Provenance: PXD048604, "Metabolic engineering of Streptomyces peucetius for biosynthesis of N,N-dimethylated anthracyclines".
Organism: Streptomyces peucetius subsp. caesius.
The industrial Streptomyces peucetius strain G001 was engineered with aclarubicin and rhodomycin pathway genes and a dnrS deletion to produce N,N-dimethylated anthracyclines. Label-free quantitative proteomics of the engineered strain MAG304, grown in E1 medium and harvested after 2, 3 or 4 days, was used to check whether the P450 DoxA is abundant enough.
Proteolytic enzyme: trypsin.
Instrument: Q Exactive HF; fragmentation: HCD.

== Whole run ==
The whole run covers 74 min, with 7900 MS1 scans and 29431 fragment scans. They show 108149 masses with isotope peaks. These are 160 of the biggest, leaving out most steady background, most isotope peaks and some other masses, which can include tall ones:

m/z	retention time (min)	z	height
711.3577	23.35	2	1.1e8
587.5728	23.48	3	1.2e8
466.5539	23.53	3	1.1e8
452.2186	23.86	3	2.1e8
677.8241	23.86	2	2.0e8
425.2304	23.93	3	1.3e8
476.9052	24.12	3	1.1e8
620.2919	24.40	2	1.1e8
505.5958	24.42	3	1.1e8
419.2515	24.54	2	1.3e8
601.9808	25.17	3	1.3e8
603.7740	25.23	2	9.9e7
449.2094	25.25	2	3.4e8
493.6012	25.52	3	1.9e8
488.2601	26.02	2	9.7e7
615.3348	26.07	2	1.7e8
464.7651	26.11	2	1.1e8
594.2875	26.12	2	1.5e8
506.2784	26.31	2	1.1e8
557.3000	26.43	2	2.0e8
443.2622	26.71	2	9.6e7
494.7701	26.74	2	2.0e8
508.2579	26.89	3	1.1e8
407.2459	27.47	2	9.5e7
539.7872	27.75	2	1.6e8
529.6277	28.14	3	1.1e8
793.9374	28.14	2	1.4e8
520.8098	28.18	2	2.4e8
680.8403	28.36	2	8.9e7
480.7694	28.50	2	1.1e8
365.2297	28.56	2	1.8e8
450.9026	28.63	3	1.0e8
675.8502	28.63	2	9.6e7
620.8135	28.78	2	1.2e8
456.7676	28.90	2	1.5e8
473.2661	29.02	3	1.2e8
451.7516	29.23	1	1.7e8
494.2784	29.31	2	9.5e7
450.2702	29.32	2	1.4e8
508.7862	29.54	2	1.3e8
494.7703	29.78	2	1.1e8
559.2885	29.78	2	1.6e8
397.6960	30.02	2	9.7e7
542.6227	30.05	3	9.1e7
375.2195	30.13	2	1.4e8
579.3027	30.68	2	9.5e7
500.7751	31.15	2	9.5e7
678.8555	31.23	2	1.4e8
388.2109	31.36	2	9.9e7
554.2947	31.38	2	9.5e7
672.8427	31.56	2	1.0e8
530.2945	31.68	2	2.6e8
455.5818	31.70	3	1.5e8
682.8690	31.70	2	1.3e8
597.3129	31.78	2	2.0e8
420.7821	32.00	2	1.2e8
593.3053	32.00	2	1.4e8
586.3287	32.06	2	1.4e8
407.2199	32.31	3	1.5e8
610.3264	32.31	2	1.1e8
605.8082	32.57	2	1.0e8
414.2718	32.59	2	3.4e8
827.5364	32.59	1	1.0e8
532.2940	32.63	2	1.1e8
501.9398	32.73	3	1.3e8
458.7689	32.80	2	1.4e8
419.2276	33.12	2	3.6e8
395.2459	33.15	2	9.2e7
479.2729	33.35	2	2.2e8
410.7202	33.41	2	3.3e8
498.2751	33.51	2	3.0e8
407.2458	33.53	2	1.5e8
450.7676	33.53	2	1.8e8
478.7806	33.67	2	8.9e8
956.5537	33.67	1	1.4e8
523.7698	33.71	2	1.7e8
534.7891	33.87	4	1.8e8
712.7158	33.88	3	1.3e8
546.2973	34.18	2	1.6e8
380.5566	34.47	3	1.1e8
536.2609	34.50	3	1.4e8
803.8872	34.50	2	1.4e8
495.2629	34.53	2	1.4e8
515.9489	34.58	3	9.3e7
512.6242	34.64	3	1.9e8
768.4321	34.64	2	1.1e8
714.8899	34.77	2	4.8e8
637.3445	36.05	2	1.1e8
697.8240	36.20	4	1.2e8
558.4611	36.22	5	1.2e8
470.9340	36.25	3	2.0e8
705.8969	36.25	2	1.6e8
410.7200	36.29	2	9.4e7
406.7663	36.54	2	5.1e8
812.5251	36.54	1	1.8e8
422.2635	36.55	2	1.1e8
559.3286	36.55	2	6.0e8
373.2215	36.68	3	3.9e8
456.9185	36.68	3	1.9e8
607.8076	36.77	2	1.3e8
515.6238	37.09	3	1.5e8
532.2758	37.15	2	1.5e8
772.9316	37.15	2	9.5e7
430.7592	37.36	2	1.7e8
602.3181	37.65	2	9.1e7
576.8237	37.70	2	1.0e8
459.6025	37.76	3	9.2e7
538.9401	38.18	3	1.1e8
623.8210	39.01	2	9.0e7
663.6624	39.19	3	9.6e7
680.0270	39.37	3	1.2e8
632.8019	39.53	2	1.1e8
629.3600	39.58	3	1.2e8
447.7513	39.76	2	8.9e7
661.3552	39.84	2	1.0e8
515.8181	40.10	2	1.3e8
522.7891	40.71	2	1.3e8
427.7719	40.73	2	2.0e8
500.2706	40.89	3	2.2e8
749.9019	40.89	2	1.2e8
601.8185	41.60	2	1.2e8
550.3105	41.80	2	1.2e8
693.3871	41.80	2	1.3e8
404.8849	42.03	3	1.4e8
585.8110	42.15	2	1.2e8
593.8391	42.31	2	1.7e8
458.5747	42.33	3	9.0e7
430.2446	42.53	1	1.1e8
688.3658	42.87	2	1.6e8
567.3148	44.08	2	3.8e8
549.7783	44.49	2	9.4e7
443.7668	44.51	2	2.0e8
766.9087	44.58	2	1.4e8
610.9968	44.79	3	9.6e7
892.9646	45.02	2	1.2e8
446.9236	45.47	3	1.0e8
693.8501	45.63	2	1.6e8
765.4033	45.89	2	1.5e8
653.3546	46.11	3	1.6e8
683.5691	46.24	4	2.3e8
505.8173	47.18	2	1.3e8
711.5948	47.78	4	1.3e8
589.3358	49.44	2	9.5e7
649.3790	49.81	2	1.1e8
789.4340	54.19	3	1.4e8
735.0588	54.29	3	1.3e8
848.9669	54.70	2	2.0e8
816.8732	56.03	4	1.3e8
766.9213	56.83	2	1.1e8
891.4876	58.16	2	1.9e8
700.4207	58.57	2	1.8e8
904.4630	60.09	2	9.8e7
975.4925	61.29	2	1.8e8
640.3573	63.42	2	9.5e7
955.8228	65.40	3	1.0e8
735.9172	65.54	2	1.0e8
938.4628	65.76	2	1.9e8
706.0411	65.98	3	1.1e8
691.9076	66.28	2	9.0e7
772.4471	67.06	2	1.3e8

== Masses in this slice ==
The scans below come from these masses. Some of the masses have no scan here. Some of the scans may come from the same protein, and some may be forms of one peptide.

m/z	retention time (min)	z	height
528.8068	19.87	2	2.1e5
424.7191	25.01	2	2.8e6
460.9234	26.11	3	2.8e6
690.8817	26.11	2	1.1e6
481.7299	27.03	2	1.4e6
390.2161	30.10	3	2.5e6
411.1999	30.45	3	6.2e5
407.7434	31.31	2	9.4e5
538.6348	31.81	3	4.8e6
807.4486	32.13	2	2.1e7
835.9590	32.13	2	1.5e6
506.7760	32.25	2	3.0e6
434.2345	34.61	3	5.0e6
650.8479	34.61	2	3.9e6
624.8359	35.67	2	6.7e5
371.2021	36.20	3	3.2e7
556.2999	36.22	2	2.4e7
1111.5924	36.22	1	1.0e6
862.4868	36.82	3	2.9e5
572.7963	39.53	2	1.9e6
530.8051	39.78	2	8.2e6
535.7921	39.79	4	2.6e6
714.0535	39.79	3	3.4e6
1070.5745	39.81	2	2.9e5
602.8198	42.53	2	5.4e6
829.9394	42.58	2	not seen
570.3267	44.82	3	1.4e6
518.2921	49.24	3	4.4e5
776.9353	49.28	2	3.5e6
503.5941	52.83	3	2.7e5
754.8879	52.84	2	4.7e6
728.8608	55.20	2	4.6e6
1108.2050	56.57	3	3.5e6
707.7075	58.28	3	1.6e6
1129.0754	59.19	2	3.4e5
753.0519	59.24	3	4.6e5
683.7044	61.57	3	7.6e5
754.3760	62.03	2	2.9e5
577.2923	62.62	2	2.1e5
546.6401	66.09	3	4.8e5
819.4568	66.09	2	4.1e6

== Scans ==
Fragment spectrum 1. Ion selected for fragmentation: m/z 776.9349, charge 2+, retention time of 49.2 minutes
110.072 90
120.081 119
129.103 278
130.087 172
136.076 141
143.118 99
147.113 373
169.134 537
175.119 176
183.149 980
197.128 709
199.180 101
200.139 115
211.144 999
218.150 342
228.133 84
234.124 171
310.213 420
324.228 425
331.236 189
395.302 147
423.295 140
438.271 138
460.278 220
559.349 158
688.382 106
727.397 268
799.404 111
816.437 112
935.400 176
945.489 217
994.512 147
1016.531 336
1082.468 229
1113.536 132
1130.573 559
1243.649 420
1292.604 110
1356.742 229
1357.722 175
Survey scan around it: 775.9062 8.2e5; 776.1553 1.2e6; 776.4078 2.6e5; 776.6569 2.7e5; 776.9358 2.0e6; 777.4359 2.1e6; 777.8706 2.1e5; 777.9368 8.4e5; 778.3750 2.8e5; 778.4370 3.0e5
Fragment matches: 129.103 [y1-H2O+], 130.087 [y1-NH3+], 147.113 [y1+], 169.134 [a2+], 183.149 [internal PL-CO], 197.128 [b2+], 200.139 [y2-H2O+], 211.144 [internal PL], 218.150 [y2+], 228.133 [internal LN], 310.213 [b3+], 324.228 [internal PLL], 331.236 [y3+], 395.302 [a4+], 423.295 [b4+], 438.271 [internal PLLN], 460.278 [y4+], 559.349 [y5+], 688.382 [y6+], 727.397 [y13++], 816.437 [y7+], 945.489 [y8+], 994.512 [b9+], 1016.531 [y9+], 1113.536 [y10-NH3+], 1130.573 [y10+], 1243.649 [y11+], 1356.742 [y12+]
Candidates:
* VPLLNAEQEVELAK [secure]
From: RNA polymerase sigma factor SigA (sigA, A0ABY6ID11)

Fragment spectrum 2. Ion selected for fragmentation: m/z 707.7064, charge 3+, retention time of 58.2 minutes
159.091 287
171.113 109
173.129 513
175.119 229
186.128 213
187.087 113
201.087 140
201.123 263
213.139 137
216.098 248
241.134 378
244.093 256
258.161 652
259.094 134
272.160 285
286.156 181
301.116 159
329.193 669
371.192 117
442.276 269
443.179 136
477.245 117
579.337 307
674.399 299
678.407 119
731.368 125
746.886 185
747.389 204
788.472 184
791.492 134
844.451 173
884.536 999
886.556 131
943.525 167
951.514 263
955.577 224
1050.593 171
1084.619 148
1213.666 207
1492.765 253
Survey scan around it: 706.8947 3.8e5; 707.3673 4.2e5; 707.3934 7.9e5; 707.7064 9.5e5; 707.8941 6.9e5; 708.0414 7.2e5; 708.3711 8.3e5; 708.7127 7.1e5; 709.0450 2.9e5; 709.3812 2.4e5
Fragment matches: 159.091 [immonium W], 175.119 [y1+], 258.161 [a2+], 272.160 [internal TGL], 286.156 [b2+], 329.193 [y3+], 442.276 [y4+], 443.179 [internal PDTE], 579.337 [y5+], 678.407 [y6+], 746.886 [y13++], 747.389 [y13++ isotope], 791.492 [y7+], 951.514 [y8+], 1050.593 [y9+], 1492.765 [y13+]
Candidates:
* WVTGLAPDTEVC(cam)LVHLPGR selected as M+1 [secure]

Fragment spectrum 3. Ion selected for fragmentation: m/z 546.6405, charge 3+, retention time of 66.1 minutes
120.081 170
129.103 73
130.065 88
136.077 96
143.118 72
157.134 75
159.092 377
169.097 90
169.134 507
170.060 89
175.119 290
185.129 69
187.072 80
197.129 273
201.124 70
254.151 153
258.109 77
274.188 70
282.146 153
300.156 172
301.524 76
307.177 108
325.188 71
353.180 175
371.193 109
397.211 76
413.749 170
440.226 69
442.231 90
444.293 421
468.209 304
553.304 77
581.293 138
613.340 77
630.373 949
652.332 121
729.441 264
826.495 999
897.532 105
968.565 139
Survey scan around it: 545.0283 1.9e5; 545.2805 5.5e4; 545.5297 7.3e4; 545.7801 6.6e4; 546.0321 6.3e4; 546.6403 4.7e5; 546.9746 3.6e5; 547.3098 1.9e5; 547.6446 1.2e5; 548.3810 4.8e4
Fragment matches: 157.134 [internal IA-CO], 159.092 [immonium W], 169.097 [internal AP], 169.134 [internal PV-CO], 175.119 [y1+], 185.129 [internal IA], 187.072 [b2+], 197.129 [internal PV], 274.188 [y2+], 282.146 [b3-H2O+], 300.156 [b3+], 307.177 [y5-NH3++], 353.180 [b4-H2O+], 371.193 [b4+], 413.749 [y7++], 440.226 [internal PVWG], 444.293 [y4+], 468.209 [b5-H2O+], 581.293 [b6-H2O+], 613.340 [y5-NH3+], 630.373 [y5+], 652.332 [b7-H2O+], 729.441 [y6+], 826.495 [y7+], 897.532 [y8+], 968.565 [y9+]
Candidates:
* EGIADLAAAPVWGLVR [secure]

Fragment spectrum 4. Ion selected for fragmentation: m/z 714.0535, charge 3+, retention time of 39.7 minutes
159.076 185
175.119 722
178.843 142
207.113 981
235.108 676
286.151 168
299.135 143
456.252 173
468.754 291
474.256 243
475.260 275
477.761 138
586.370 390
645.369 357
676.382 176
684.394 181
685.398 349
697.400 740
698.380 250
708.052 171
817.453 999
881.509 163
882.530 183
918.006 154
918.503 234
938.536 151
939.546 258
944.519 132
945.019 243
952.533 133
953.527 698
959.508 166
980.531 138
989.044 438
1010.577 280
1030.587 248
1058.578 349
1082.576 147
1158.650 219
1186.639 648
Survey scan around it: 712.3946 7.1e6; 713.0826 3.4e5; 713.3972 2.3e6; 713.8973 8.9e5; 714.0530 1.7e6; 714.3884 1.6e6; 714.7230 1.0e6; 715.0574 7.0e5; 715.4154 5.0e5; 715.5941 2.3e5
Fragment matches: 175.119 [y1+], 207.113 [a2+], 235.108 [b2+], 468.754 [y9-H2O++], 477.761 [y9++], 645.369 [y6+], 676.382 [b6+], 708.052 [p-H2O+++], 817.453 [y8+], 918.006 [y16++], 918.503 [y16++ isotope], 944.519 [y17-H2O++], 945.019 [y17-NH3++], 953.527 [y17++], 959.508 [b8+], 980.531 [y18-NH3++], 989.044 [y18++], 1030.587 [a9+], 1058.578 [b9+], 1082.576 [y10+], 1158.650 [a10+], 1186.639 [b10+]
Candidates:
* YAATLRPWVQHTATNAALR [secure]

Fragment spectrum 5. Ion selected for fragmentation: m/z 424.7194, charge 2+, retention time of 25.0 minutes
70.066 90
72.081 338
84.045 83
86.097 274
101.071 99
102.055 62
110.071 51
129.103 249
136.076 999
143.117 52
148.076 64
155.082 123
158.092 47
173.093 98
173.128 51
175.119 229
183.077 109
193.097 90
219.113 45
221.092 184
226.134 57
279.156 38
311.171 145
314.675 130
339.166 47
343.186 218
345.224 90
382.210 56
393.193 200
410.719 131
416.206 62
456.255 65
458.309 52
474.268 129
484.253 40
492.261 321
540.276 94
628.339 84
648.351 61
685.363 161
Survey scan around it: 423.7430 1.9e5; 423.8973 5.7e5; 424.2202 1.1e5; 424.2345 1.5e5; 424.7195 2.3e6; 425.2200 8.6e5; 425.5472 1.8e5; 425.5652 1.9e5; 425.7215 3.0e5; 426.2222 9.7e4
Fragment matches: 72.081 [immonium V], 84.045 [immonium E-H2O], 102.055 [a1+], 158.092 [y1-NH3+], 173.093 [a2+], 175.119 [y1+], 183.077 [b2-H2O+], 339.166 [b4-H2O+], 393.193 [y3+], 416.206 [p-NH3++], 492.261 [y4+], 648.351 [y6+]
Candidates:
* EAGVVSMR [favoured]
From: RNA polymerase sigma factor SigA (sigA, A0ABY6ID11), if the peptide is right

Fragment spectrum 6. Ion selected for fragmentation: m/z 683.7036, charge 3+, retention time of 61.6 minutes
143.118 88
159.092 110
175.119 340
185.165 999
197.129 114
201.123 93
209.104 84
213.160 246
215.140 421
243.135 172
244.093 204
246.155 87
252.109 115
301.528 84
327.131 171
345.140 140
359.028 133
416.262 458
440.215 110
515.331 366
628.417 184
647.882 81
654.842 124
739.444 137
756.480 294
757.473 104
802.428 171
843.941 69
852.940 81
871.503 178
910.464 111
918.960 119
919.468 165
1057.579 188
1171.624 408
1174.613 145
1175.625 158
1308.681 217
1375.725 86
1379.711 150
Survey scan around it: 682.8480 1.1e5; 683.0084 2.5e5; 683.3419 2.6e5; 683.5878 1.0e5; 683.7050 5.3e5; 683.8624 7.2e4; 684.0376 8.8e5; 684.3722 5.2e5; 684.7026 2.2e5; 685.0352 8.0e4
Fragment matches: 159.092 [immonium W], 175.119 [y1+], 185.165 [a2+], 197.129 [internal TL-H2O], 209.104 [internal AH], 213.160 [b2+], 215.140 [internal TL], 244.093 [internal DQ], 246.155 [y2+], 252.109 [internal HN], 327.131 [internal DQT-H2O], 345.140 [internal DQT], 416.262 [y4+], 515.331 [y5+], 628.417 [y6+], 654.842 [y11++], 739.444 [y7-NH3+], 756.480 [y7+], 852.940 [y15-NH3++], 871.503 [y8+], 910.464 [y16-NH3++], 1057.579 [y9+], 1171.624 [y10+], 1308.681 [y11+], 1379.711 [y12+]
Candidates:
* VIDQTLAHNWDQLVGLAR [secure]

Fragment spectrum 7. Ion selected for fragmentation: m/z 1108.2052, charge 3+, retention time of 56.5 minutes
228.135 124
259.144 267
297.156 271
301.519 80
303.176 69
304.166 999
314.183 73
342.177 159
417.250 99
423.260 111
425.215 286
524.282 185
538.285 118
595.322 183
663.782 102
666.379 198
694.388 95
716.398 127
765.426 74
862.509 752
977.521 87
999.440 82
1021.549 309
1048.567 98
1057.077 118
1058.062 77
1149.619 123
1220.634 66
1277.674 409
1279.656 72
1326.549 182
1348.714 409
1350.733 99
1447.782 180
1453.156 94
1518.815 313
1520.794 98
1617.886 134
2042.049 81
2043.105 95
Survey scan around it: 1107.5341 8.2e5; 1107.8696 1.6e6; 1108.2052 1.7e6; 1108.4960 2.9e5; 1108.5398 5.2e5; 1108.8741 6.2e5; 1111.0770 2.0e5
Fragment matches: 228.135 [internal QV], 297.156 [internal PAQ], 304.166 [b3+], 417.250 [b4+], 423.260 [y3+], 425.215 [internal PAQQ], 524.282 [internal PAQQV], 538.285 [y4+], 595.322 [internal PAQQVA], 666.379 [y5+], 716.398 [internal PVKDYL], 862.509 [y7+], 977.521 [y8+], 1021.549 [y20++], 1048.567 [y9+], 1057.077 [y21++], 1149.619 [y10+], 1277.674 [y12+], 1348.714 [y13+], 1447.782 [y14+], 1518.815 [y15+], 1617.886 [y16+]
Candidates:
* GFVLSDDDEDDAPAQQVAVAGATADPVKDYLK selected as M+2 [secure]
From: RNA polymerase sigma factor SigA (sigA, A0ABY6ID11)

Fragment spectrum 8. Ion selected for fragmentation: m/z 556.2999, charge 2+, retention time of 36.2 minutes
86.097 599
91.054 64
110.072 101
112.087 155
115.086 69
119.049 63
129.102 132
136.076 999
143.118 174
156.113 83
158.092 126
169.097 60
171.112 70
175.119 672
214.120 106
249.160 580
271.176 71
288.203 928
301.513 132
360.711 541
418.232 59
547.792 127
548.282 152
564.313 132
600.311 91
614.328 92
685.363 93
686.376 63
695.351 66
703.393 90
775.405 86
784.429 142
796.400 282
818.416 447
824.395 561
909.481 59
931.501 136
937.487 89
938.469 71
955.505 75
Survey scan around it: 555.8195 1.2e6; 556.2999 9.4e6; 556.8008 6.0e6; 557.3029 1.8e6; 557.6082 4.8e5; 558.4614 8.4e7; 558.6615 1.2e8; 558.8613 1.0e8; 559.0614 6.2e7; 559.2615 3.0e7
Fragment matches: 86.097 [immonium L/I], 112.087 [immonium R-NH3], 136.076 [immonium Y], 158.092 [y1-NH3+], 175.119 [y1+], 249.160 [a2+], 271.176 [y2-NH3+], 288.203 [y2+], 360.711 [y5++], 548.282 [b4+], 564.313 [y4+], 695.351 [b5+], 703.393 [y5-NH3+], 796.400 [a6+], 818.416 [y6-NH3+], 824.395 [b6+], 931.501 [y7-NH3+]
Candidates:
* YIDRFELR [secure]

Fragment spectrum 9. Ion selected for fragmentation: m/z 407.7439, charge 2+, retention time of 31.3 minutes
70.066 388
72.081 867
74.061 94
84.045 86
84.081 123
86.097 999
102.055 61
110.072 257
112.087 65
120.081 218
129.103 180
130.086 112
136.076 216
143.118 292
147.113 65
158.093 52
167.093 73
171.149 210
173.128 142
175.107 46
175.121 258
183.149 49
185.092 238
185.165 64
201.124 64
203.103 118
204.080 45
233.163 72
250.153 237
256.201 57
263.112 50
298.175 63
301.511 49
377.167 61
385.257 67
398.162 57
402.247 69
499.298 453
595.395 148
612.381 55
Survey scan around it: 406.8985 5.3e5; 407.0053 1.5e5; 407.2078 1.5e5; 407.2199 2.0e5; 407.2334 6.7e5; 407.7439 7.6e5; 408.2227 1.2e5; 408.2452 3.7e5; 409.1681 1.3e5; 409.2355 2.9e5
Fragment matches: 70.066 [immonium P], 74.061 [a1+], 86.097 [immonium L/I], 112.087 [immonium R-NH3], 158.093 [y1-NH3+], 175.107 [a2+], 175.121 [y1+], 185.092 [b2-H2O+], 203.103 [b2+], 250.153 [y5++], 298.175 [b3-H2O+], 402.247 [y4+], 499.298 [y5+], 612.381 [y6+]
Candidates:
* TTLPGGLR [secure]
From: Insulinase family protein (OGH68_27130, A0ABY6IGE6)

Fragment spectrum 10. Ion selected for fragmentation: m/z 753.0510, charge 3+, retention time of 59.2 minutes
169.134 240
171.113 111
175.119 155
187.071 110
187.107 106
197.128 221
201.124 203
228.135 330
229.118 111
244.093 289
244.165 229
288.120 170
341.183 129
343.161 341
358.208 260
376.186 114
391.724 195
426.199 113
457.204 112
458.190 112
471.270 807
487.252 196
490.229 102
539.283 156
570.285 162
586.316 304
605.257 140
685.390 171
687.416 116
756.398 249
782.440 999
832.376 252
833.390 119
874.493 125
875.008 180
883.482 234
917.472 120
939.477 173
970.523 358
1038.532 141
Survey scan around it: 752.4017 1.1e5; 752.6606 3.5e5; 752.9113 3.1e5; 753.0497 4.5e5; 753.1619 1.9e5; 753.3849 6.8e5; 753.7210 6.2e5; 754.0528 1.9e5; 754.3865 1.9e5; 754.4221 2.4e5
Fragment matches: 169.134 [internal PV-CO], 187.071 [internal AD], 197.128 [internal PV], 201.124 [internal LS], 228.135 [b2+], 229.118 [internal DL], 244.093 [internal EN], 244.165 [y2+], 341.183 [y3-NH3+], 343.161 [internal NDL], 358.208 [y3+], 376.186 [internal DLF], 391.724 [y7++], 457.204 [b4+], 487.252 [y4+], 490.229 [internal NDLF], 539.283 [internal PVVEN], 570.285 [b5+], 586.316 [y5+], 685.390 [y6+], 782.440 [y7+], 832.376 [b7+], 883.482 [y8+], 970.523 [y9+]
Candidates:
* VQNDLFDVGADLSTPVVENPK [secure]

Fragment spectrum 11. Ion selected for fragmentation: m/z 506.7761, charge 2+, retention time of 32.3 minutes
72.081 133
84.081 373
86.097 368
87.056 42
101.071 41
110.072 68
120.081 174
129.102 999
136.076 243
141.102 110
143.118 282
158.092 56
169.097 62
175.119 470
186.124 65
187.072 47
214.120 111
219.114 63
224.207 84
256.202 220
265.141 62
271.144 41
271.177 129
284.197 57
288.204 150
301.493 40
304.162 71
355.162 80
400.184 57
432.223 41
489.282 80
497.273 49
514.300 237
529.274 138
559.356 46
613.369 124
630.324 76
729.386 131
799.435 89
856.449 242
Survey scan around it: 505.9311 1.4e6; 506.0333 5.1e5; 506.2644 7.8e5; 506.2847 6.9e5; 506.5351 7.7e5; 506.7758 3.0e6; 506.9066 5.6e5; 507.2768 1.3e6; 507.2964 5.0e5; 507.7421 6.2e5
Fragment matches: 72.081 [immonium V], 86.097 [immonium L/I], 129.102 [a1+], 158.092 [y1-NH3+], 175.119 [y1+], 186.124 [a2+], 187.072 [internal GE], 214.120 [b2+], 271.144 [b3+], 271.177 [y2-NH3+], 288.204 [y2+], 400.184 [b4+], 497.273 [y4-NH3+], 514.300 [y4+], 613.369 [y5+], 799.435 [y7+], 856.449 [y8+]
Candidates:
* (cam)-VGGEVPELR [probable]

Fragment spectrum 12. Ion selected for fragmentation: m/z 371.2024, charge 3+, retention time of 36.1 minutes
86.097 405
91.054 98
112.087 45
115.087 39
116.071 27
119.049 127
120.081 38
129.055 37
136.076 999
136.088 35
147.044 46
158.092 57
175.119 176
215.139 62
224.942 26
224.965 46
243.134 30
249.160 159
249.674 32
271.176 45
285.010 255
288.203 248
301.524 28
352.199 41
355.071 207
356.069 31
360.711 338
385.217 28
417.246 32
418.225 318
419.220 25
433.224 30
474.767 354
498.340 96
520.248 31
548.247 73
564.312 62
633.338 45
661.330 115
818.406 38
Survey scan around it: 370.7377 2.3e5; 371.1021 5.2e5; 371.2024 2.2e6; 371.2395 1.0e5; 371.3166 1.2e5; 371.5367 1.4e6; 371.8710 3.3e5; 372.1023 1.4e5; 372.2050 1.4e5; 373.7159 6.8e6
The same neutral mass as scan 8, in a different charge state and at about the same time. Shared peaks include scan 8's y1+, y2+, y4+ and y5++.
Fragment matches: 86.097 [immonium L/I], 112.087 [immonium R-NH3], 120.081 [immonium F], 136.076 [immonium Y], 158.092 [y1-NH3+], 175.119 [y1+], 215.139 [internal EL-CO], 243.134 [internal EL], 249.160 [a2+], 271.176 [y2-NH3+], 288.203 [y2+], 352.199 [y5-NH3++], 360.711 [y5++], 385.217 [internal IDR], 417.246 [y3+], 418.225 [y6++], 474.767 [y7++], 548.247 [internal DRFE], 564.312 [y4+]
Candidates:
* YIDRFELR [secure]

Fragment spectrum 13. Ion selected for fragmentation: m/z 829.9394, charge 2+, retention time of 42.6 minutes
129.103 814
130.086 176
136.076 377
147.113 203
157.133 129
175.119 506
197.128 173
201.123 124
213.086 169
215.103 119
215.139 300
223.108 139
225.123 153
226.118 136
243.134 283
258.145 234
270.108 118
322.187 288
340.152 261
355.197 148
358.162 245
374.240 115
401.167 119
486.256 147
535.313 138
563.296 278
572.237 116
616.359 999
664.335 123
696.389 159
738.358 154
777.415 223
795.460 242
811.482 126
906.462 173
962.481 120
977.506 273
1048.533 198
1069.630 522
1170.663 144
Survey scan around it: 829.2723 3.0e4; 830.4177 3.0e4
Fragment matches: 129.103 [y1-H2O+], 130.086 [y1-NH3+], 147.113 [y1+], 215.139 [a2+], 225.123 [b2-H2O+], 243.134 [b2+], 258.145 [y2-NH3+], 340.152 [b3-H2O+], 355.197 [internal PEK], 358.162 [b3+], 374.240 [y3+], 486.256 [y4-NH3+], 535.313 [y9++], 572.237 [b5-H2O+], 616.359 [y5+], 696.389 [internal PEKVIE], 1069.630 [y9+], 1170.663 [y10+]
Candidates:
* ELDMTPEKVIEVQK [secure]
From: RNA polymerase sigma factor SigA (sigA, A0ABY6ID11)

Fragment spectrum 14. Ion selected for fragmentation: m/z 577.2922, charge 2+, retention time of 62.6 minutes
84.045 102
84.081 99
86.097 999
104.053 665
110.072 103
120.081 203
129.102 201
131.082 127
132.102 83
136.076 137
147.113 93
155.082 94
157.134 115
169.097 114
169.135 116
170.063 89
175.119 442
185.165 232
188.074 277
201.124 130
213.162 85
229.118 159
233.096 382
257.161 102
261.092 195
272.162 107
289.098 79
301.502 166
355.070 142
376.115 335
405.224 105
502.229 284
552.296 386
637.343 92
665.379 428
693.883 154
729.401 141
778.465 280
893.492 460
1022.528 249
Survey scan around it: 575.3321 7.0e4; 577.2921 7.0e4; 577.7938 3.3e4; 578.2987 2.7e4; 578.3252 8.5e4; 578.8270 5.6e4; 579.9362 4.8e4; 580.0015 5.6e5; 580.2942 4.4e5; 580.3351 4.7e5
Fragment matches: 84.045 [immonium E-H2O], 86.097 [immonium L/I], 104.053 [immonium M], 120.081 [immonium F], 175.119 [y1+], 201.124 [internal DL-CO], 229.118 [internal DL], 233.096 [a2+], 257.161 [y2-NH3+], 261.092 [b2+], 376.115 [b3+], 405.224 [y3+], 552.296 [y4+], 665.379 [y5+], 778.465 [y6+], 893.492 [y7+], 1022.528 [y8+]
Candidates:
* MEDLLFMVR [secure]

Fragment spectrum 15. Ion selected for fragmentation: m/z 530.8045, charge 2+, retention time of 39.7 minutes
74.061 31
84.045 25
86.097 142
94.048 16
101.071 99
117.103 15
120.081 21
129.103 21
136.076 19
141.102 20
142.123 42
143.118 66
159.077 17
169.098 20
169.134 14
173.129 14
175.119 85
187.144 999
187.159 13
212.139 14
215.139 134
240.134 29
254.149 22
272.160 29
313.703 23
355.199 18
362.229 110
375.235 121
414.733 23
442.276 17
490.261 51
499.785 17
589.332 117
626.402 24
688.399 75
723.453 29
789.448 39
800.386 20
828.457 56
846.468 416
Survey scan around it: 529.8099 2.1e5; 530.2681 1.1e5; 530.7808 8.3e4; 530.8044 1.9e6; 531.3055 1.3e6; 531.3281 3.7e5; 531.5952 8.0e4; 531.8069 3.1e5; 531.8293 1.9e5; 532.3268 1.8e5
Fragment matches: 74.061 [a1+], 86.097 [immonium L/I], 159.077 [internal GT], 175.119 [y1+], 187.144 [a2+], 215.139 [b2+], 254.149 [b3-H2O+], 272.160 [b3+], 355.199 [b4-H2O+], 375.235 [y3+], 414.733 [y8-H2O++], 490.261 [y4+], 589.332 [y5+], 688.399 [y6+], 789.448 [y7+], 828.457 [y8-H2O+], 846.468 [y8+]
Candidates:
* TIGTVVDSIR [secure]

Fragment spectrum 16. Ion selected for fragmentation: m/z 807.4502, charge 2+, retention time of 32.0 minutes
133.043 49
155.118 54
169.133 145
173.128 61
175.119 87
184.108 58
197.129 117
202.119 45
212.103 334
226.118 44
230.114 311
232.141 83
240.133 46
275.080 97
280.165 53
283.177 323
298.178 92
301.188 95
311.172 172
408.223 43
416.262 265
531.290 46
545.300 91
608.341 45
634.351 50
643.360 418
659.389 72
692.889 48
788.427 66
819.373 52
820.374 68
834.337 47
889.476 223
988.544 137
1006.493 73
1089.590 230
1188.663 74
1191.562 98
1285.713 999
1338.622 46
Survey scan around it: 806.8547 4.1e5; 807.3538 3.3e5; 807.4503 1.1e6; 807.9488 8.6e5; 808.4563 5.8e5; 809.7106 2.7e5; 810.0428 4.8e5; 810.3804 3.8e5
Fragment matches: 169.133 [internal VP-CO], 175.119 [y1+], 197.129 [internal VP], 202.119 [a3+], 212.103 [b3-H2O+], 230.114 [b3+], 280.165 [internal TVP-H2O], 298.178 [internal TVP], 311.172 [b4-H2O+], 408.223 [b5-H2O+], 416.262 [y4+], 531.290 [y5+], 545.300 [y10++], 608.341 [b7-H2O+], 634.351 [y12-H2O++], 643.360 [y12++], 659.389 [y6+], 692.889 [y13++], 788.427 [y7+], 889.476 [y8+], 988.544 [y9+], 1089.590 [y10+], 1188.663 [y11+], 1285.713 [y12+]
Candidates:
* AGTVPVTVTEKDGALR [secure]

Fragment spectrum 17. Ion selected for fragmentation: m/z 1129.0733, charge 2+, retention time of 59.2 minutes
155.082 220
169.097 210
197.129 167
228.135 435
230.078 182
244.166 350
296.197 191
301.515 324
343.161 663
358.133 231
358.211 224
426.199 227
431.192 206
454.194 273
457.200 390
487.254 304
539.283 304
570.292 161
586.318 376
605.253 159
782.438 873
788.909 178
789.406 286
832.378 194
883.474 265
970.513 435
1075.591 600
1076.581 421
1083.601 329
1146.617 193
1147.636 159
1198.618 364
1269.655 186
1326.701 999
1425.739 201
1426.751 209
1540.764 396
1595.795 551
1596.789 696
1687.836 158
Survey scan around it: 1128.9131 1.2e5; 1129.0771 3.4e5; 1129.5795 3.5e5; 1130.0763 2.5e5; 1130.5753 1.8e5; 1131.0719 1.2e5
The same neutral mass as scan 10, in a different charge state and at about the same time. The peaks in common include that scan's b7+, y2+, y3+, y4+, y5+, y7+, y8+ and y9+.
Fragment matches: 197.129 [internal PV], 228.135 [b2+], 230.078 [internal ND], 244.166 [y2+], 296.197 [internal PVV], 343.161 [internal NDL], 358.133 [internal QND], 358.211 [y3+], 457.200 [b4+], 487.254 [y4+], 539.283 [internal PVVEN], 570.292 [b5+], 586.318 [y5+], 782.438 [y7+], 832.378 [b7+], 883.474 [y8+], 970.513 [y9+], 1083.601 [y10+], 1198.618 [y11+], 1269.655 [y12+], 1326.701 [y13+], 1425.739 [y14+], 1426.751 [y14+ isotope], 1540.764 [y15+], 1687.836 [y16+]
Candidates:
* VQNDLFDVGADLSTPVVENPK [secure]

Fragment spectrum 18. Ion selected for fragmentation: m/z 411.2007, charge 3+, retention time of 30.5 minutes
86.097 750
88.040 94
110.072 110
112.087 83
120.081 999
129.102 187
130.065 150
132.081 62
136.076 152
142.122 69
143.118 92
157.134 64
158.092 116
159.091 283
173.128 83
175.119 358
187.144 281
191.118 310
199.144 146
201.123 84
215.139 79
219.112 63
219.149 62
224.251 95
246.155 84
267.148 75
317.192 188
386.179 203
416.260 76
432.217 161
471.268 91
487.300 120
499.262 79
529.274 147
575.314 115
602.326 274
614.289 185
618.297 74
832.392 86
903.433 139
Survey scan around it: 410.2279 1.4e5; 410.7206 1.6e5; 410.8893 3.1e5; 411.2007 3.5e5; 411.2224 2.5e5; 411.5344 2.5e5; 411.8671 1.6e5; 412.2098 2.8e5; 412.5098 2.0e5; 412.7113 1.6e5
Fragment matches: 86.097 [immonium L/I], 88.040 [immonium D], 112.087 [immonium R-NH3], 158.092 [y1-NH3+], 159.091 [immonium W], 175.119 [y1+], 246.155 [y2+], 317.192 [y3+], 386.179 [b3+], 432.217 [y4+], 471.268 [a4+], 499.262 [b4+], 614.289 [b5+], 618.297 [y5+]
Candidates:
* RDNLDWDAAR [secure]

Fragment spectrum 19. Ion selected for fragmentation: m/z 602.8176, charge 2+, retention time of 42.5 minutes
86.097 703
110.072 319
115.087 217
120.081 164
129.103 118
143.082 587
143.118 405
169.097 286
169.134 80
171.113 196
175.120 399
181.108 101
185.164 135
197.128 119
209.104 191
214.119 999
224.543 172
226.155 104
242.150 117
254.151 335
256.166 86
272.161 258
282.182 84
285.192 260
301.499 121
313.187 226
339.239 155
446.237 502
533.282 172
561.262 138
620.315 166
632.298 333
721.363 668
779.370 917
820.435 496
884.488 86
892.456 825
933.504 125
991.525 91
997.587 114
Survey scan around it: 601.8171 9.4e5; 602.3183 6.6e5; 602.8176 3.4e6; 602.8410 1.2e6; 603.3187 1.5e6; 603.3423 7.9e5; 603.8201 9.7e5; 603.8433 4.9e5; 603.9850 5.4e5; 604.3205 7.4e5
Fragment matches: 86.097 [immonium L/I], 115.087 [a2+], 120.081 [immonium F], 143.082 [b2+], 175.120 [y1+], 214.119 [b3+], 242.150 [internal AAV], 285.192 [a4+], 313.187 [b4+], 446.237 [y4+], 561.262 [y5+], 632.298 [y6+], 779.370 [y7+], 892.456 [y8+], 991.525 [y9+]
Candidates:
* AAAVLFADAAER [probable]
From: NAD(P)H-binding protein (OGH68_21605, A0ABY6I9W7)
Probable second peptide in the scan: LGTLVTSPNFR/2 at m/z 602.84, with 171.113 [b2+], 272.161 [b3+], 533.282 [y4+], 620.315 [y5+], 721.363 [y6+], 820.435 [y7+]

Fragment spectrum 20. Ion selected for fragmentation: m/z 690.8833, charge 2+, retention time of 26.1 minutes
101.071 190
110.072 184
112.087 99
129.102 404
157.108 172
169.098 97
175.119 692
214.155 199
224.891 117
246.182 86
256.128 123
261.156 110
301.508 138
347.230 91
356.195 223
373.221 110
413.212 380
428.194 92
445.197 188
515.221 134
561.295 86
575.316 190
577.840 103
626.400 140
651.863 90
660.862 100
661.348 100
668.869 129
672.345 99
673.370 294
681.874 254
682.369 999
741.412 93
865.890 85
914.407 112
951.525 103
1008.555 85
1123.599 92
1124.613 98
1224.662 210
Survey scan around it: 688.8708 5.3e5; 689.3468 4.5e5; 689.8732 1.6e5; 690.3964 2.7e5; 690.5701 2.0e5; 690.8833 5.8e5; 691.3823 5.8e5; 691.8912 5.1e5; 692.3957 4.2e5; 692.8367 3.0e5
Fragment matches: 110.072 [immonium H], 112.087 [immonium R-NH3], 157.108 [y1-H2O+], 175.119 [y1+], 256.128 [internal GPT], 356.195 [y3-NH3+], 373.221 [y3+], 413.212 [y4-NH3+], 626.400 [b6+], 681.874 [p-H2O++], 682.369 [p-NH3++], 951.525 [b9+], 1008.555 [b10+], 1123.599 [y11+], 1224.662 [y12+]
Candidates:
* RTGVVIGHMGPTR [secure]

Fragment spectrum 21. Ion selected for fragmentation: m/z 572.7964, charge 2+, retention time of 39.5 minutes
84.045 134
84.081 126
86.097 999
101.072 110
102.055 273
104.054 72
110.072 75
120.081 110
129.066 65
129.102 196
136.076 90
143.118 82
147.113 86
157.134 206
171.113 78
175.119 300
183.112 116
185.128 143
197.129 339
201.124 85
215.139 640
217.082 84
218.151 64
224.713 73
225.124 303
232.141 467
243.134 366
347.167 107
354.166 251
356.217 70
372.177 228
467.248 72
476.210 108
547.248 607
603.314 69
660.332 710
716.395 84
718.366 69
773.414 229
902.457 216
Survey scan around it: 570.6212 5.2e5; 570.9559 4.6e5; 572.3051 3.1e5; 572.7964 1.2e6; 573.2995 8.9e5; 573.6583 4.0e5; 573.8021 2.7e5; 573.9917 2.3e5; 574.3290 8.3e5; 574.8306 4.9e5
Fragment matches: 84.045 [immonium E-H2O], 86.097 [immonium L/I], 102.055 [a1+], 157.134 [internal IA-CO], 175.119 [y1+], 185.128 [internal IA], 215.139 [a2+], 225.124 [b2-H2O+], 232.141 [y2+], 243.134 [b2+], 347.167 [y3+], 354.166 [b3-H2O+], 356.217 [internal LEI], 372.177 [b3+], 467.248 [b4-H2O+], 476.210 [y4+], 547.248 [y5+], 660.332 [y6+], 773.414 [y7+], 902.457 [y8+]
Candidates:
* ELEIIAEDGR [secure]
From: RNA polymerase sigma factor SigA (sigA, A0ABY6ID11)

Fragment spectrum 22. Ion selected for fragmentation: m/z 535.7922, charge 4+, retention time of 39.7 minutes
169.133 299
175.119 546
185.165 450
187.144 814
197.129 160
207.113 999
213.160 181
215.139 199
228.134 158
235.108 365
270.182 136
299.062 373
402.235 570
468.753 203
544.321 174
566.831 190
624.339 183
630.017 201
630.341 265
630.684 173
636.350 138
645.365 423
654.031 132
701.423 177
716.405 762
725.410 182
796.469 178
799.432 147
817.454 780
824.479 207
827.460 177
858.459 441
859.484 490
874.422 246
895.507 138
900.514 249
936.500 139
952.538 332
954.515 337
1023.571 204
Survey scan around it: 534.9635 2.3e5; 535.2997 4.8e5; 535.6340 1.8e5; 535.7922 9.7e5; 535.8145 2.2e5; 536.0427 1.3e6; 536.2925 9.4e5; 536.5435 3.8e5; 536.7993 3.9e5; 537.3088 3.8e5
Same neutral mass as scan 4, at another charge and at about the same time. Recurring here: scan 4's b2+, y1+, y6+ and y8+.
Fragment matches: 175.119 [y1+], 207.113 [a2+], 235.108 [b2+], 468.753 [y9-H2O++], 544.321 [y5+], 645.365 [y6+], 716.405 [y7+], 817.454 [y8+], 936.500 [y9-H2O+], 954.515 [y9+]
Candidates:
* YAATLRPWVQHTATNAALR [probable]

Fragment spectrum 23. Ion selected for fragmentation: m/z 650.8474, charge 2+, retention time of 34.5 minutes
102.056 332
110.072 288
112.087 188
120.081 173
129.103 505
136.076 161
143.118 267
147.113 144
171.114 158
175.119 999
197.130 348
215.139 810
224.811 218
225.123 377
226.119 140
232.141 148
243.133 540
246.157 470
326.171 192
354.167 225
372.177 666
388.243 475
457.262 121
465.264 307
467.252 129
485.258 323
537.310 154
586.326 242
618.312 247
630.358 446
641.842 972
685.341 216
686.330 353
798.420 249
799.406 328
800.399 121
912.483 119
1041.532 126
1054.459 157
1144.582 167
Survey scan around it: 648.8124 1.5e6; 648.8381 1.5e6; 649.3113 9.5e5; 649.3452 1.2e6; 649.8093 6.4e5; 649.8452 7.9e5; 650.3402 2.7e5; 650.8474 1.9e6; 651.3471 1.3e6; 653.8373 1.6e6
Relative to scan 21, this peptide measures about 156.10 Da heavier. Shared peaks include scan 21's b2+, b3+ and y1+. Shifted by that mass: scan 21's y2+ to 388.243 (y3+ here).
Fragment matches: 102.056 [a1+], 112.087 [immonium R-NH3], 175.119 [y1+], 215.139 [a2+], 225.123 [b2-H2O+], 243.133 [b2+], 354.167 [b3-H2O+], 372.177 [b3+], 388.243 [y3+], 465.264 [y8++], 467.252 [b4-H2O+], 485.258 [b4+], 586.326 [y10++], 641.842 [p-H2O++], 685.341 [y6-H2O+], 686.330 [y6-NH3+], 798.420 [b7+], 799.406 [y7-NH3+], 912.483 [y8-NH3+], 1041.532 [y9-NH3+]
Candidates:
* ELEIIAEDGRR [secure]
From: RNA polymerase sigma factor SigA (sigA, A0ABY6ID11)

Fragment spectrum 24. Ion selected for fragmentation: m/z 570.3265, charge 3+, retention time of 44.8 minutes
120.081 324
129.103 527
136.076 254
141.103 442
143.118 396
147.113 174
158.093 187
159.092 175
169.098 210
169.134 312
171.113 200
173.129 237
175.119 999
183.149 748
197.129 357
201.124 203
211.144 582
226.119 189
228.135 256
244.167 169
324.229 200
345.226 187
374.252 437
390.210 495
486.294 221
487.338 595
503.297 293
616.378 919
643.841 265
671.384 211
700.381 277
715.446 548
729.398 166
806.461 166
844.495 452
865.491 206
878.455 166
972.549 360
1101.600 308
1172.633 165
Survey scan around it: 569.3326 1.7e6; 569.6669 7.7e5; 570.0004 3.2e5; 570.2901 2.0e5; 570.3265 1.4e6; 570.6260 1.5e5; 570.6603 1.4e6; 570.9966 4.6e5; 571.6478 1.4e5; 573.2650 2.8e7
Compared with scan 1, the neutral mass is about 156.10 Da heavier. Shared peaks include that scan's b2+. Shifted by that mass: that scan's y2+ to 374.252 (y3+ here), y3+ to 487.338 (y4+ here), y4+ to 616.378 (y5+ here), y5+ to 715.446 (y6+ here), y6+ to 844.495 (y7+ here).
Fragment matches: 158.093 [y1-NH3+], 169.134 [a2+], 175.119 [y1+], 183.149 [internal PL-CO], 197.129 [b2+], 211.144 [internal PL], 228.135 [internal LN], 244.167 [y4++], 324.229 [internal PLL], 374.252 [y3+], 487.338 [y4+], 616.378 [y5+], 643.841 [y11++], 700.381 [y12++], 715.446 [y6+], 844.495 [y7+], 865.491 [b8+], 972.549 [y8+], 1101.600 [y9+], 1172.633 [y10+]
Candidates:
* VPLLNAEQEVELAKR [secure]
From: RNA polymerase sigma factor SigA (sigA, A0ABY6ID11)

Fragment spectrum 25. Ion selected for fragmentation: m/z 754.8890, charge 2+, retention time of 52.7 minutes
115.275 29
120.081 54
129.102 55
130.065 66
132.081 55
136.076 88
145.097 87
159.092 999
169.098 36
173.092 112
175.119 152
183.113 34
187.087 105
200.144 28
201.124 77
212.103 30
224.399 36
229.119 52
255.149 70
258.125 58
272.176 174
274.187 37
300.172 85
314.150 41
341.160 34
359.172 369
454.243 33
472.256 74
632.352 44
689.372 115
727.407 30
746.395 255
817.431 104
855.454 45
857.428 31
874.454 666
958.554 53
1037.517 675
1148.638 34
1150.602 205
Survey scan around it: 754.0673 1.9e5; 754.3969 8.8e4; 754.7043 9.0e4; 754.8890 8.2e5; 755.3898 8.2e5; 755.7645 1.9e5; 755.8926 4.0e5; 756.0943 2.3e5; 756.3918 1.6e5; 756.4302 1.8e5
Fragment matches: 120.081 [immonium F], 136.076 [immonium Y], 145.097 [a2+], 159.092 [immonium W], 173.092 [b2+], 175.119 [y1+], 212.103 [internal PN], 258.125 [internal AW], 272.176 [internal WL-CO], 274.187 [y2+], 300.172 [internal WL], 341.160 [b3-H2O+], 359.172 [b3+], 454.243 [b4-H2O+], 472.256 [b4+], 632.352 [y5+], 689.372 [y6+], 746.395 [y7+], 817.431 [y8+], 857.428 [y9-NH3+], 874.454 [y9+], 1037.517 [y10+], 1150.602 [y11+]
Candidates:
* TAWLYGAGGPNFVR [secure]

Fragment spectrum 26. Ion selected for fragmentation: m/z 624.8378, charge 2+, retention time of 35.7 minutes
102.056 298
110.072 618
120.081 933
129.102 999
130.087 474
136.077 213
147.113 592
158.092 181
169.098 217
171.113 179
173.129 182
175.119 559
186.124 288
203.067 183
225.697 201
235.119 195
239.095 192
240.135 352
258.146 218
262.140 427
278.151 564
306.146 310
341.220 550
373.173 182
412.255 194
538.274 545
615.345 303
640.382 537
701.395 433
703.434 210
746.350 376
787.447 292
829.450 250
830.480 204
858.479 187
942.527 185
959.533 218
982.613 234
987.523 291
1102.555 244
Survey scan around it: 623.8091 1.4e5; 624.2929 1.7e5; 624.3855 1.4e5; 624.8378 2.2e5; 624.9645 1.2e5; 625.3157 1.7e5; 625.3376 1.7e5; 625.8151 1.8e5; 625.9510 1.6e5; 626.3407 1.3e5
Fragment matches: 102.056 [immonium E], 120.081 [immonium F], 129.102 [y1-H2O+], 130.087 [y1-NH3+], 147.113 [y1+], 262.140 [y2+], 373.173 [y3-H2O+], 538.274 [y10-NH3++], 640.382 [b6+], 787.447 [b7+], 858.479 [b8+], 959.533 [a9+], 987.523 [b9+], 1102.555 [b10+]
Candidates:
* RIEAGLFAEDK [probable]
From: RNA polymerase sigma factor SigA (sigA, A0ABY6ID11)

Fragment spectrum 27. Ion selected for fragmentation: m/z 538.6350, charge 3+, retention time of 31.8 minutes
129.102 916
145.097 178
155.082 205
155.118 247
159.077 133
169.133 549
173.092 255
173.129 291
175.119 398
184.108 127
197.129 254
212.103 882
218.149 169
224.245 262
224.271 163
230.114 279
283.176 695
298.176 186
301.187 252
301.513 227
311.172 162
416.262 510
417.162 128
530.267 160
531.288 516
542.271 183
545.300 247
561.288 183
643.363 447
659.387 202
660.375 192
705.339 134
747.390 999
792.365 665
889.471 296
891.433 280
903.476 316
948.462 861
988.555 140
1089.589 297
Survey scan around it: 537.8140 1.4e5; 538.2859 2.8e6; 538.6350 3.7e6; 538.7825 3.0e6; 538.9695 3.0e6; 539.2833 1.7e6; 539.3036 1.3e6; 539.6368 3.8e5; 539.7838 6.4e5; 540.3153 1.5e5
Same neutral mass as scan 16, at another charge and at about the same time. Recurring here: that scan's y4+, y5+, y6+, y8+, y9+, y10+, y10++ and y12++.
Fragment matches: 175.119 [y1+], 212.103 [b3-H2O+], 230.114 [b3+], 298.176 [internal TVP], 311.172 [b4-H2O+], 416.262 [y4+], 531.288 [y5+], 545.300 [y10++], 643.363 [y12++], 659.387 [y6+], 889.471 [y8+], 988.555 [y9+], 1089.589 [y10+]
Candidates:
* AGTVPVTVTEKDGALR [secure]
Probable second peptide in the scan: KGVSYYGFR/2 at m/z 538.78, with 542.271 [y4+], 705.339 [y5+], 792.365 [y6+], 891.433 [y7+], 948.462 [y8+]

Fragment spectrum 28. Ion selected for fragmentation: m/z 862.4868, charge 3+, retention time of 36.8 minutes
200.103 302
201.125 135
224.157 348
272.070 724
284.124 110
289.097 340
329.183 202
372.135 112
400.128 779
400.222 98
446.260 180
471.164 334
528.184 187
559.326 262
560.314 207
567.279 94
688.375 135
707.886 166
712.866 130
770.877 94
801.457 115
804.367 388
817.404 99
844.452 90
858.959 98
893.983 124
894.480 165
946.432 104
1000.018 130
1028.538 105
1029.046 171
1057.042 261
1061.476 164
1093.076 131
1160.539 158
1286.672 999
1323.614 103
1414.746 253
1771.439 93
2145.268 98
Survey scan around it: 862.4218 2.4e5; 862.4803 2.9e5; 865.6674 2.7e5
Fragment matches: no ion series assigned
Candidates: not identified

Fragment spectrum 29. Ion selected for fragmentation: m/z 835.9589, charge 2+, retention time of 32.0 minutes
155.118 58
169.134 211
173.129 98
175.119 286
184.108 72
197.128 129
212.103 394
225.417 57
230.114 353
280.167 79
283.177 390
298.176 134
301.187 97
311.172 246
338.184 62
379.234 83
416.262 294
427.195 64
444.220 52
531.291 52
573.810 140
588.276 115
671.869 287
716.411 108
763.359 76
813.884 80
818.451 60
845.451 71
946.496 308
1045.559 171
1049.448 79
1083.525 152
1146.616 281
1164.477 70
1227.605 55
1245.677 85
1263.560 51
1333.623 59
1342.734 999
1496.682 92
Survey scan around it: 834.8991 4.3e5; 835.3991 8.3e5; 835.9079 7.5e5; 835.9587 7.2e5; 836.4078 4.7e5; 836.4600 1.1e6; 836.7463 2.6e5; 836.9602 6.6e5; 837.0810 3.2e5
Compared with scan 16, the neutral mass is about 57.02 Da heavier. Recurring here: scan 16's b3+, y1+, y4+ and y5+. Shifted by that mass: that scan's y6+ to 716.411, y7+ to 845.451, y8+ to 946.496, y9+ to 1045.559, y10+ to 1146.616.
Fragment matches: 169.134 [internal VP-CO], 175.119 [y1+], 197.128 [internal VP], 212.103 [b3-H2O+], 230.114 [b3+], 280.167 [internal TVP-H2O], 298.176 [internal TVP], 311.172 [b4-H2O+], 416.262 [y4+], 531.291 [y5+], 573.810 [y10++], 671.869 [y12++], 716.411 [y6+], 845.451 [y7+], 946.496 [y8+], 1045.559 [y9+], 1146.616 [y10+], 1245.677 [y11+], 1342.734 [y12+]
Candidates:
* AGTVPVTVTEK(cam)DGALR [favoured]

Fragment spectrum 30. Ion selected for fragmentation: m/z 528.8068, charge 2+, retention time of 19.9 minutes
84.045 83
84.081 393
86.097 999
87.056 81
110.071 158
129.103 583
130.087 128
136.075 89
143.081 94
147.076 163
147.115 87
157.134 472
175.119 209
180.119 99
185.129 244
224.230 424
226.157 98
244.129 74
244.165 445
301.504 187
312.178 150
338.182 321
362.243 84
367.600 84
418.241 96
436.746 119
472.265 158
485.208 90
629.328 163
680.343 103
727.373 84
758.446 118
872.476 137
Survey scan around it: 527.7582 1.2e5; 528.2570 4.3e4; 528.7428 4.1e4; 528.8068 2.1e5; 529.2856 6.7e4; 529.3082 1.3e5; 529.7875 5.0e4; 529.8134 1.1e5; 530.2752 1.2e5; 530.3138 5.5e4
Fragment matches: 84.081 [immonium K-NH3], 86.097 [immonium L/I], 87.056 [immonium N], 129.103 [y1-H2O+], 130.087 [y1-NH3+], 147.115 [y1+], 157.134 [a2+], 185.129 [b2+], 226.157 [y2-H2O+], 244.129 [internal DK], 244.165 [y2+], 436.746 [y8++], 472.265 [y9++], 629.328 [b6+], 758.446 [y7+], 872.476 [y8+]
Candidates:
* LANSDKLAPK [probable]
From: RNA polymerase sigma factor SigA (sigA, A0ABY6ID11)

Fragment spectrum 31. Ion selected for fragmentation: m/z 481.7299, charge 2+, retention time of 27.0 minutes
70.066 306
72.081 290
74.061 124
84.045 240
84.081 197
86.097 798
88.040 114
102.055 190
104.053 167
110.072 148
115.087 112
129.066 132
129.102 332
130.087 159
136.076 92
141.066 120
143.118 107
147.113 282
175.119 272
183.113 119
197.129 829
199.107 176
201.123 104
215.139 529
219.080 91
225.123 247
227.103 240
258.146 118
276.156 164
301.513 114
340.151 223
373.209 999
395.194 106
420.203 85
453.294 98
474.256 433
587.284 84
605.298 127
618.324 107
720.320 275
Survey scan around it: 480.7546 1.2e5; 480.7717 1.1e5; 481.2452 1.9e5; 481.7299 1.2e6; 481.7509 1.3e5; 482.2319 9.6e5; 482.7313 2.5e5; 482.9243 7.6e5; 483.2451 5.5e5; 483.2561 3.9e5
Compared with scan 13, the neutral mass is about 696.42 Da lighter. Recurring here: scan 13's y1+. Shifted by that mass: scan 13's y9+ to 373.209 (y3+ here), y10+ to 474.256 (y4+ here).
Fragment matches: 70.066 [immonium P], 74.061 [immonium T], 84.045 [immonium E-H2O], 84.081 [immonium K-NH3], 86.097 [immonium L/I], 88.040 [immonium D], 102.055 [a1+], 104.053 [immonium M], 129.102 [y1-H2O+], 130.087 [y1-NH3+], 147.113 [y1+], 199.107 [internal TP], 215.139 [a2+], 225.123 [b2-H2O+], 227.103 [internal PE], 258.146 [y2-H2O+], 276.156 [y2+], 340.151 [b3-H2O+], 373.209 [y3+], 474.256 [y4+], 587.284 [y5-H2O+], 605.298 [y5+], 720.320 [y6+]
Candidates:
* ELDMTPEK [secure]
From: RNA polymerase sigma factor SigA (sigA, A0ABY6ID11)

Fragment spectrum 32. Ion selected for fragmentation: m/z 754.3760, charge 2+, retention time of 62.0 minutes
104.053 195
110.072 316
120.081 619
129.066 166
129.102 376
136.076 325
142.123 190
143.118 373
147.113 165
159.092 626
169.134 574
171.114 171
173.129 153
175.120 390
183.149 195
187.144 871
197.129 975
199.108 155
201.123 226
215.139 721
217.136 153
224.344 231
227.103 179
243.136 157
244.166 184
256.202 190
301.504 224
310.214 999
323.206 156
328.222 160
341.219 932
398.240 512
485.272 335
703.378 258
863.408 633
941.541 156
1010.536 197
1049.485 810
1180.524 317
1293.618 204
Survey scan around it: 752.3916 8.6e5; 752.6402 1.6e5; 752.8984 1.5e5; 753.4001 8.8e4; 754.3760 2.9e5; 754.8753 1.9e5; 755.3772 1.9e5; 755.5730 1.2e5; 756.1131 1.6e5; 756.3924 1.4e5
Fragment matches: 104.053 [immonium M], 120.081 [immonium F], 129.102 [y1-H2O+], 147.113 [y1+], 159.092 [immonium W], 187.144 [a2+], 197.129 [b2-H2O+], 215.139 [b2+], 244.166 [y2+], 310.214 [b3-H2O+], 323.206 [y3-H2O+], 328.222 [b3+], 341.219 [y3+], 398.240 [y4+], 485.272 [y5+], 703.378 [y7+], 863.408 [y8+], 1049.485 [y9+], 1180.524 [y10+], 1293.618 [y11+]
Candidates:
* ITLMWC(cam)AFSGPPK [secure]

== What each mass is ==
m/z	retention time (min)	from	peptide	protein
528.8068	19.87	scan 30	LANSDKLAPK	sigA
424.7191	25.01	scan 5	EAGVVSMR (uncertain)	sigA, if the peptide is right
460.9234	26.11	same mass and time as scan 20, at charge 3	RTGVVIGHMGPTR	-
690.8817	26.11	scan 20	RTGVVIGHMGPTR	-
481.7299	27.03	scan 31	ELDMTPEK	sigA
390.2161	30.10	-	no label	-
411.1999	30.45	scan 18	RDNLDWDAAR	-
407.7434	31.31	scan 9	TTLPGGLR	Insulinase family protein (A0ABY6IGE6)
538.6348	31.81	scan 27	AGTVPVTVTEKDGALR	-
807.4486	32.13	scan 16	AGTVPVTVTEKDGALR	-
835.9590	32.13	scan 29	AGTVPVTVTEK(cam)DGALR (uncertain)	-
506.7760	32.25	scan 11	(cam)-VGGEVPELR	-
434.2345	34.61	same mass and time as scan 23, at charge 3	ELEIIAEDGRR	sigA
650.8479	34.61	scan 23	ELEIIAEDGRR	sigA
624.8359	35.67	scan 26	RIEAGLFAEDK	sigA
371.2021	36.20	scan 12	YIDRFELR	-
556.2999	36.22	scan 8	YIDRFELR	-
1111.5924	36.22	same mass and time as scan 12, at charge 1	YIDRFELR	-
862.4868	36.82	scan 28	no label	-
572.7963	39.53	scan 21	ELEIIAEDGR	sigA
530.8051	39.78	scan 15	TIGTVVDSIR	-
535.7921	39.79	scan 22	YAATLRPWVQHTATNAALR	-
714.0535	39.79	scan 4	YAATLRPWVQHTATNAALR	-
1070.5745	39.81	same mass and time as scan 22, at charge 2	YAATLRPWVQHTATNAALR	-
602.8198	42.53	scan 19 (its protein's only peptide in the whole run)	AAAVLFADAAER	NAD(P)H-binding protein (A0ABY6I9W7) (rests on one peptide)
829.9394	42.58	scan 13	ELDMTPEKVIEVQK	sigA
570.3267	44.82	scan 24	VPLLNAEQEVELAKR	sigA
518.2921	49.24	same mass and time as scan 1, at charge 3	VPLLNAEQEVELAK	sigA
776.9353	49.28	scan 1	VPLLNAEQEVELAK	sigA
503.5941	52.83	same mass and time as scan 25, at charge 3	TAWLYGAGGPNFVR	-
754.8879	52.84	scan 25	TAWLYGAGGPNFVR	-
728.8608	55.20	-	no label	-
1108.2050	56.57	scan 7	GFVLSDDDEDDAPAQQVAVAGATADPVKDYLK selected as M+2	sigA
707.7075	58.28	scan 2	WVTGLAPDTEVC(cam)LVHLPGR selected as M+1	-
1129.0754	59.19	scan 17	VQNDLFDVGADLSTPVVENPK	-
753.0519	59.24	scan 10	VQNDLFDVGADLSTPVVENPK	-
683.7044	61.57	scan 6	VIDQTLAHNWDQLVGLAR	-
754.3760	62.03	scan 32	ITLMWC(cam)AFSGPPK	-
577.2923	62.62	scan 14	MEDLLFMVR	-
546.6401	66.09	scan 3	EGIADLAAAPVWGLVR	-
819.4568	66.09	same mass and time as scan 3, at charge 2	EGIADLAAAPVWGLVR	-

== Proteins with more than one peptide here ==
- Scans 1, 7, 13, 21, 23, 24, 26, 30 and 31: 9 peptides of RNA polymerase sigma factor SigA (sigA, A0ABY6ID11). These scans cover residues 196-227, 232-266, 270-280 and 392-405 of its 518 residues. Scan 5 may belong here too.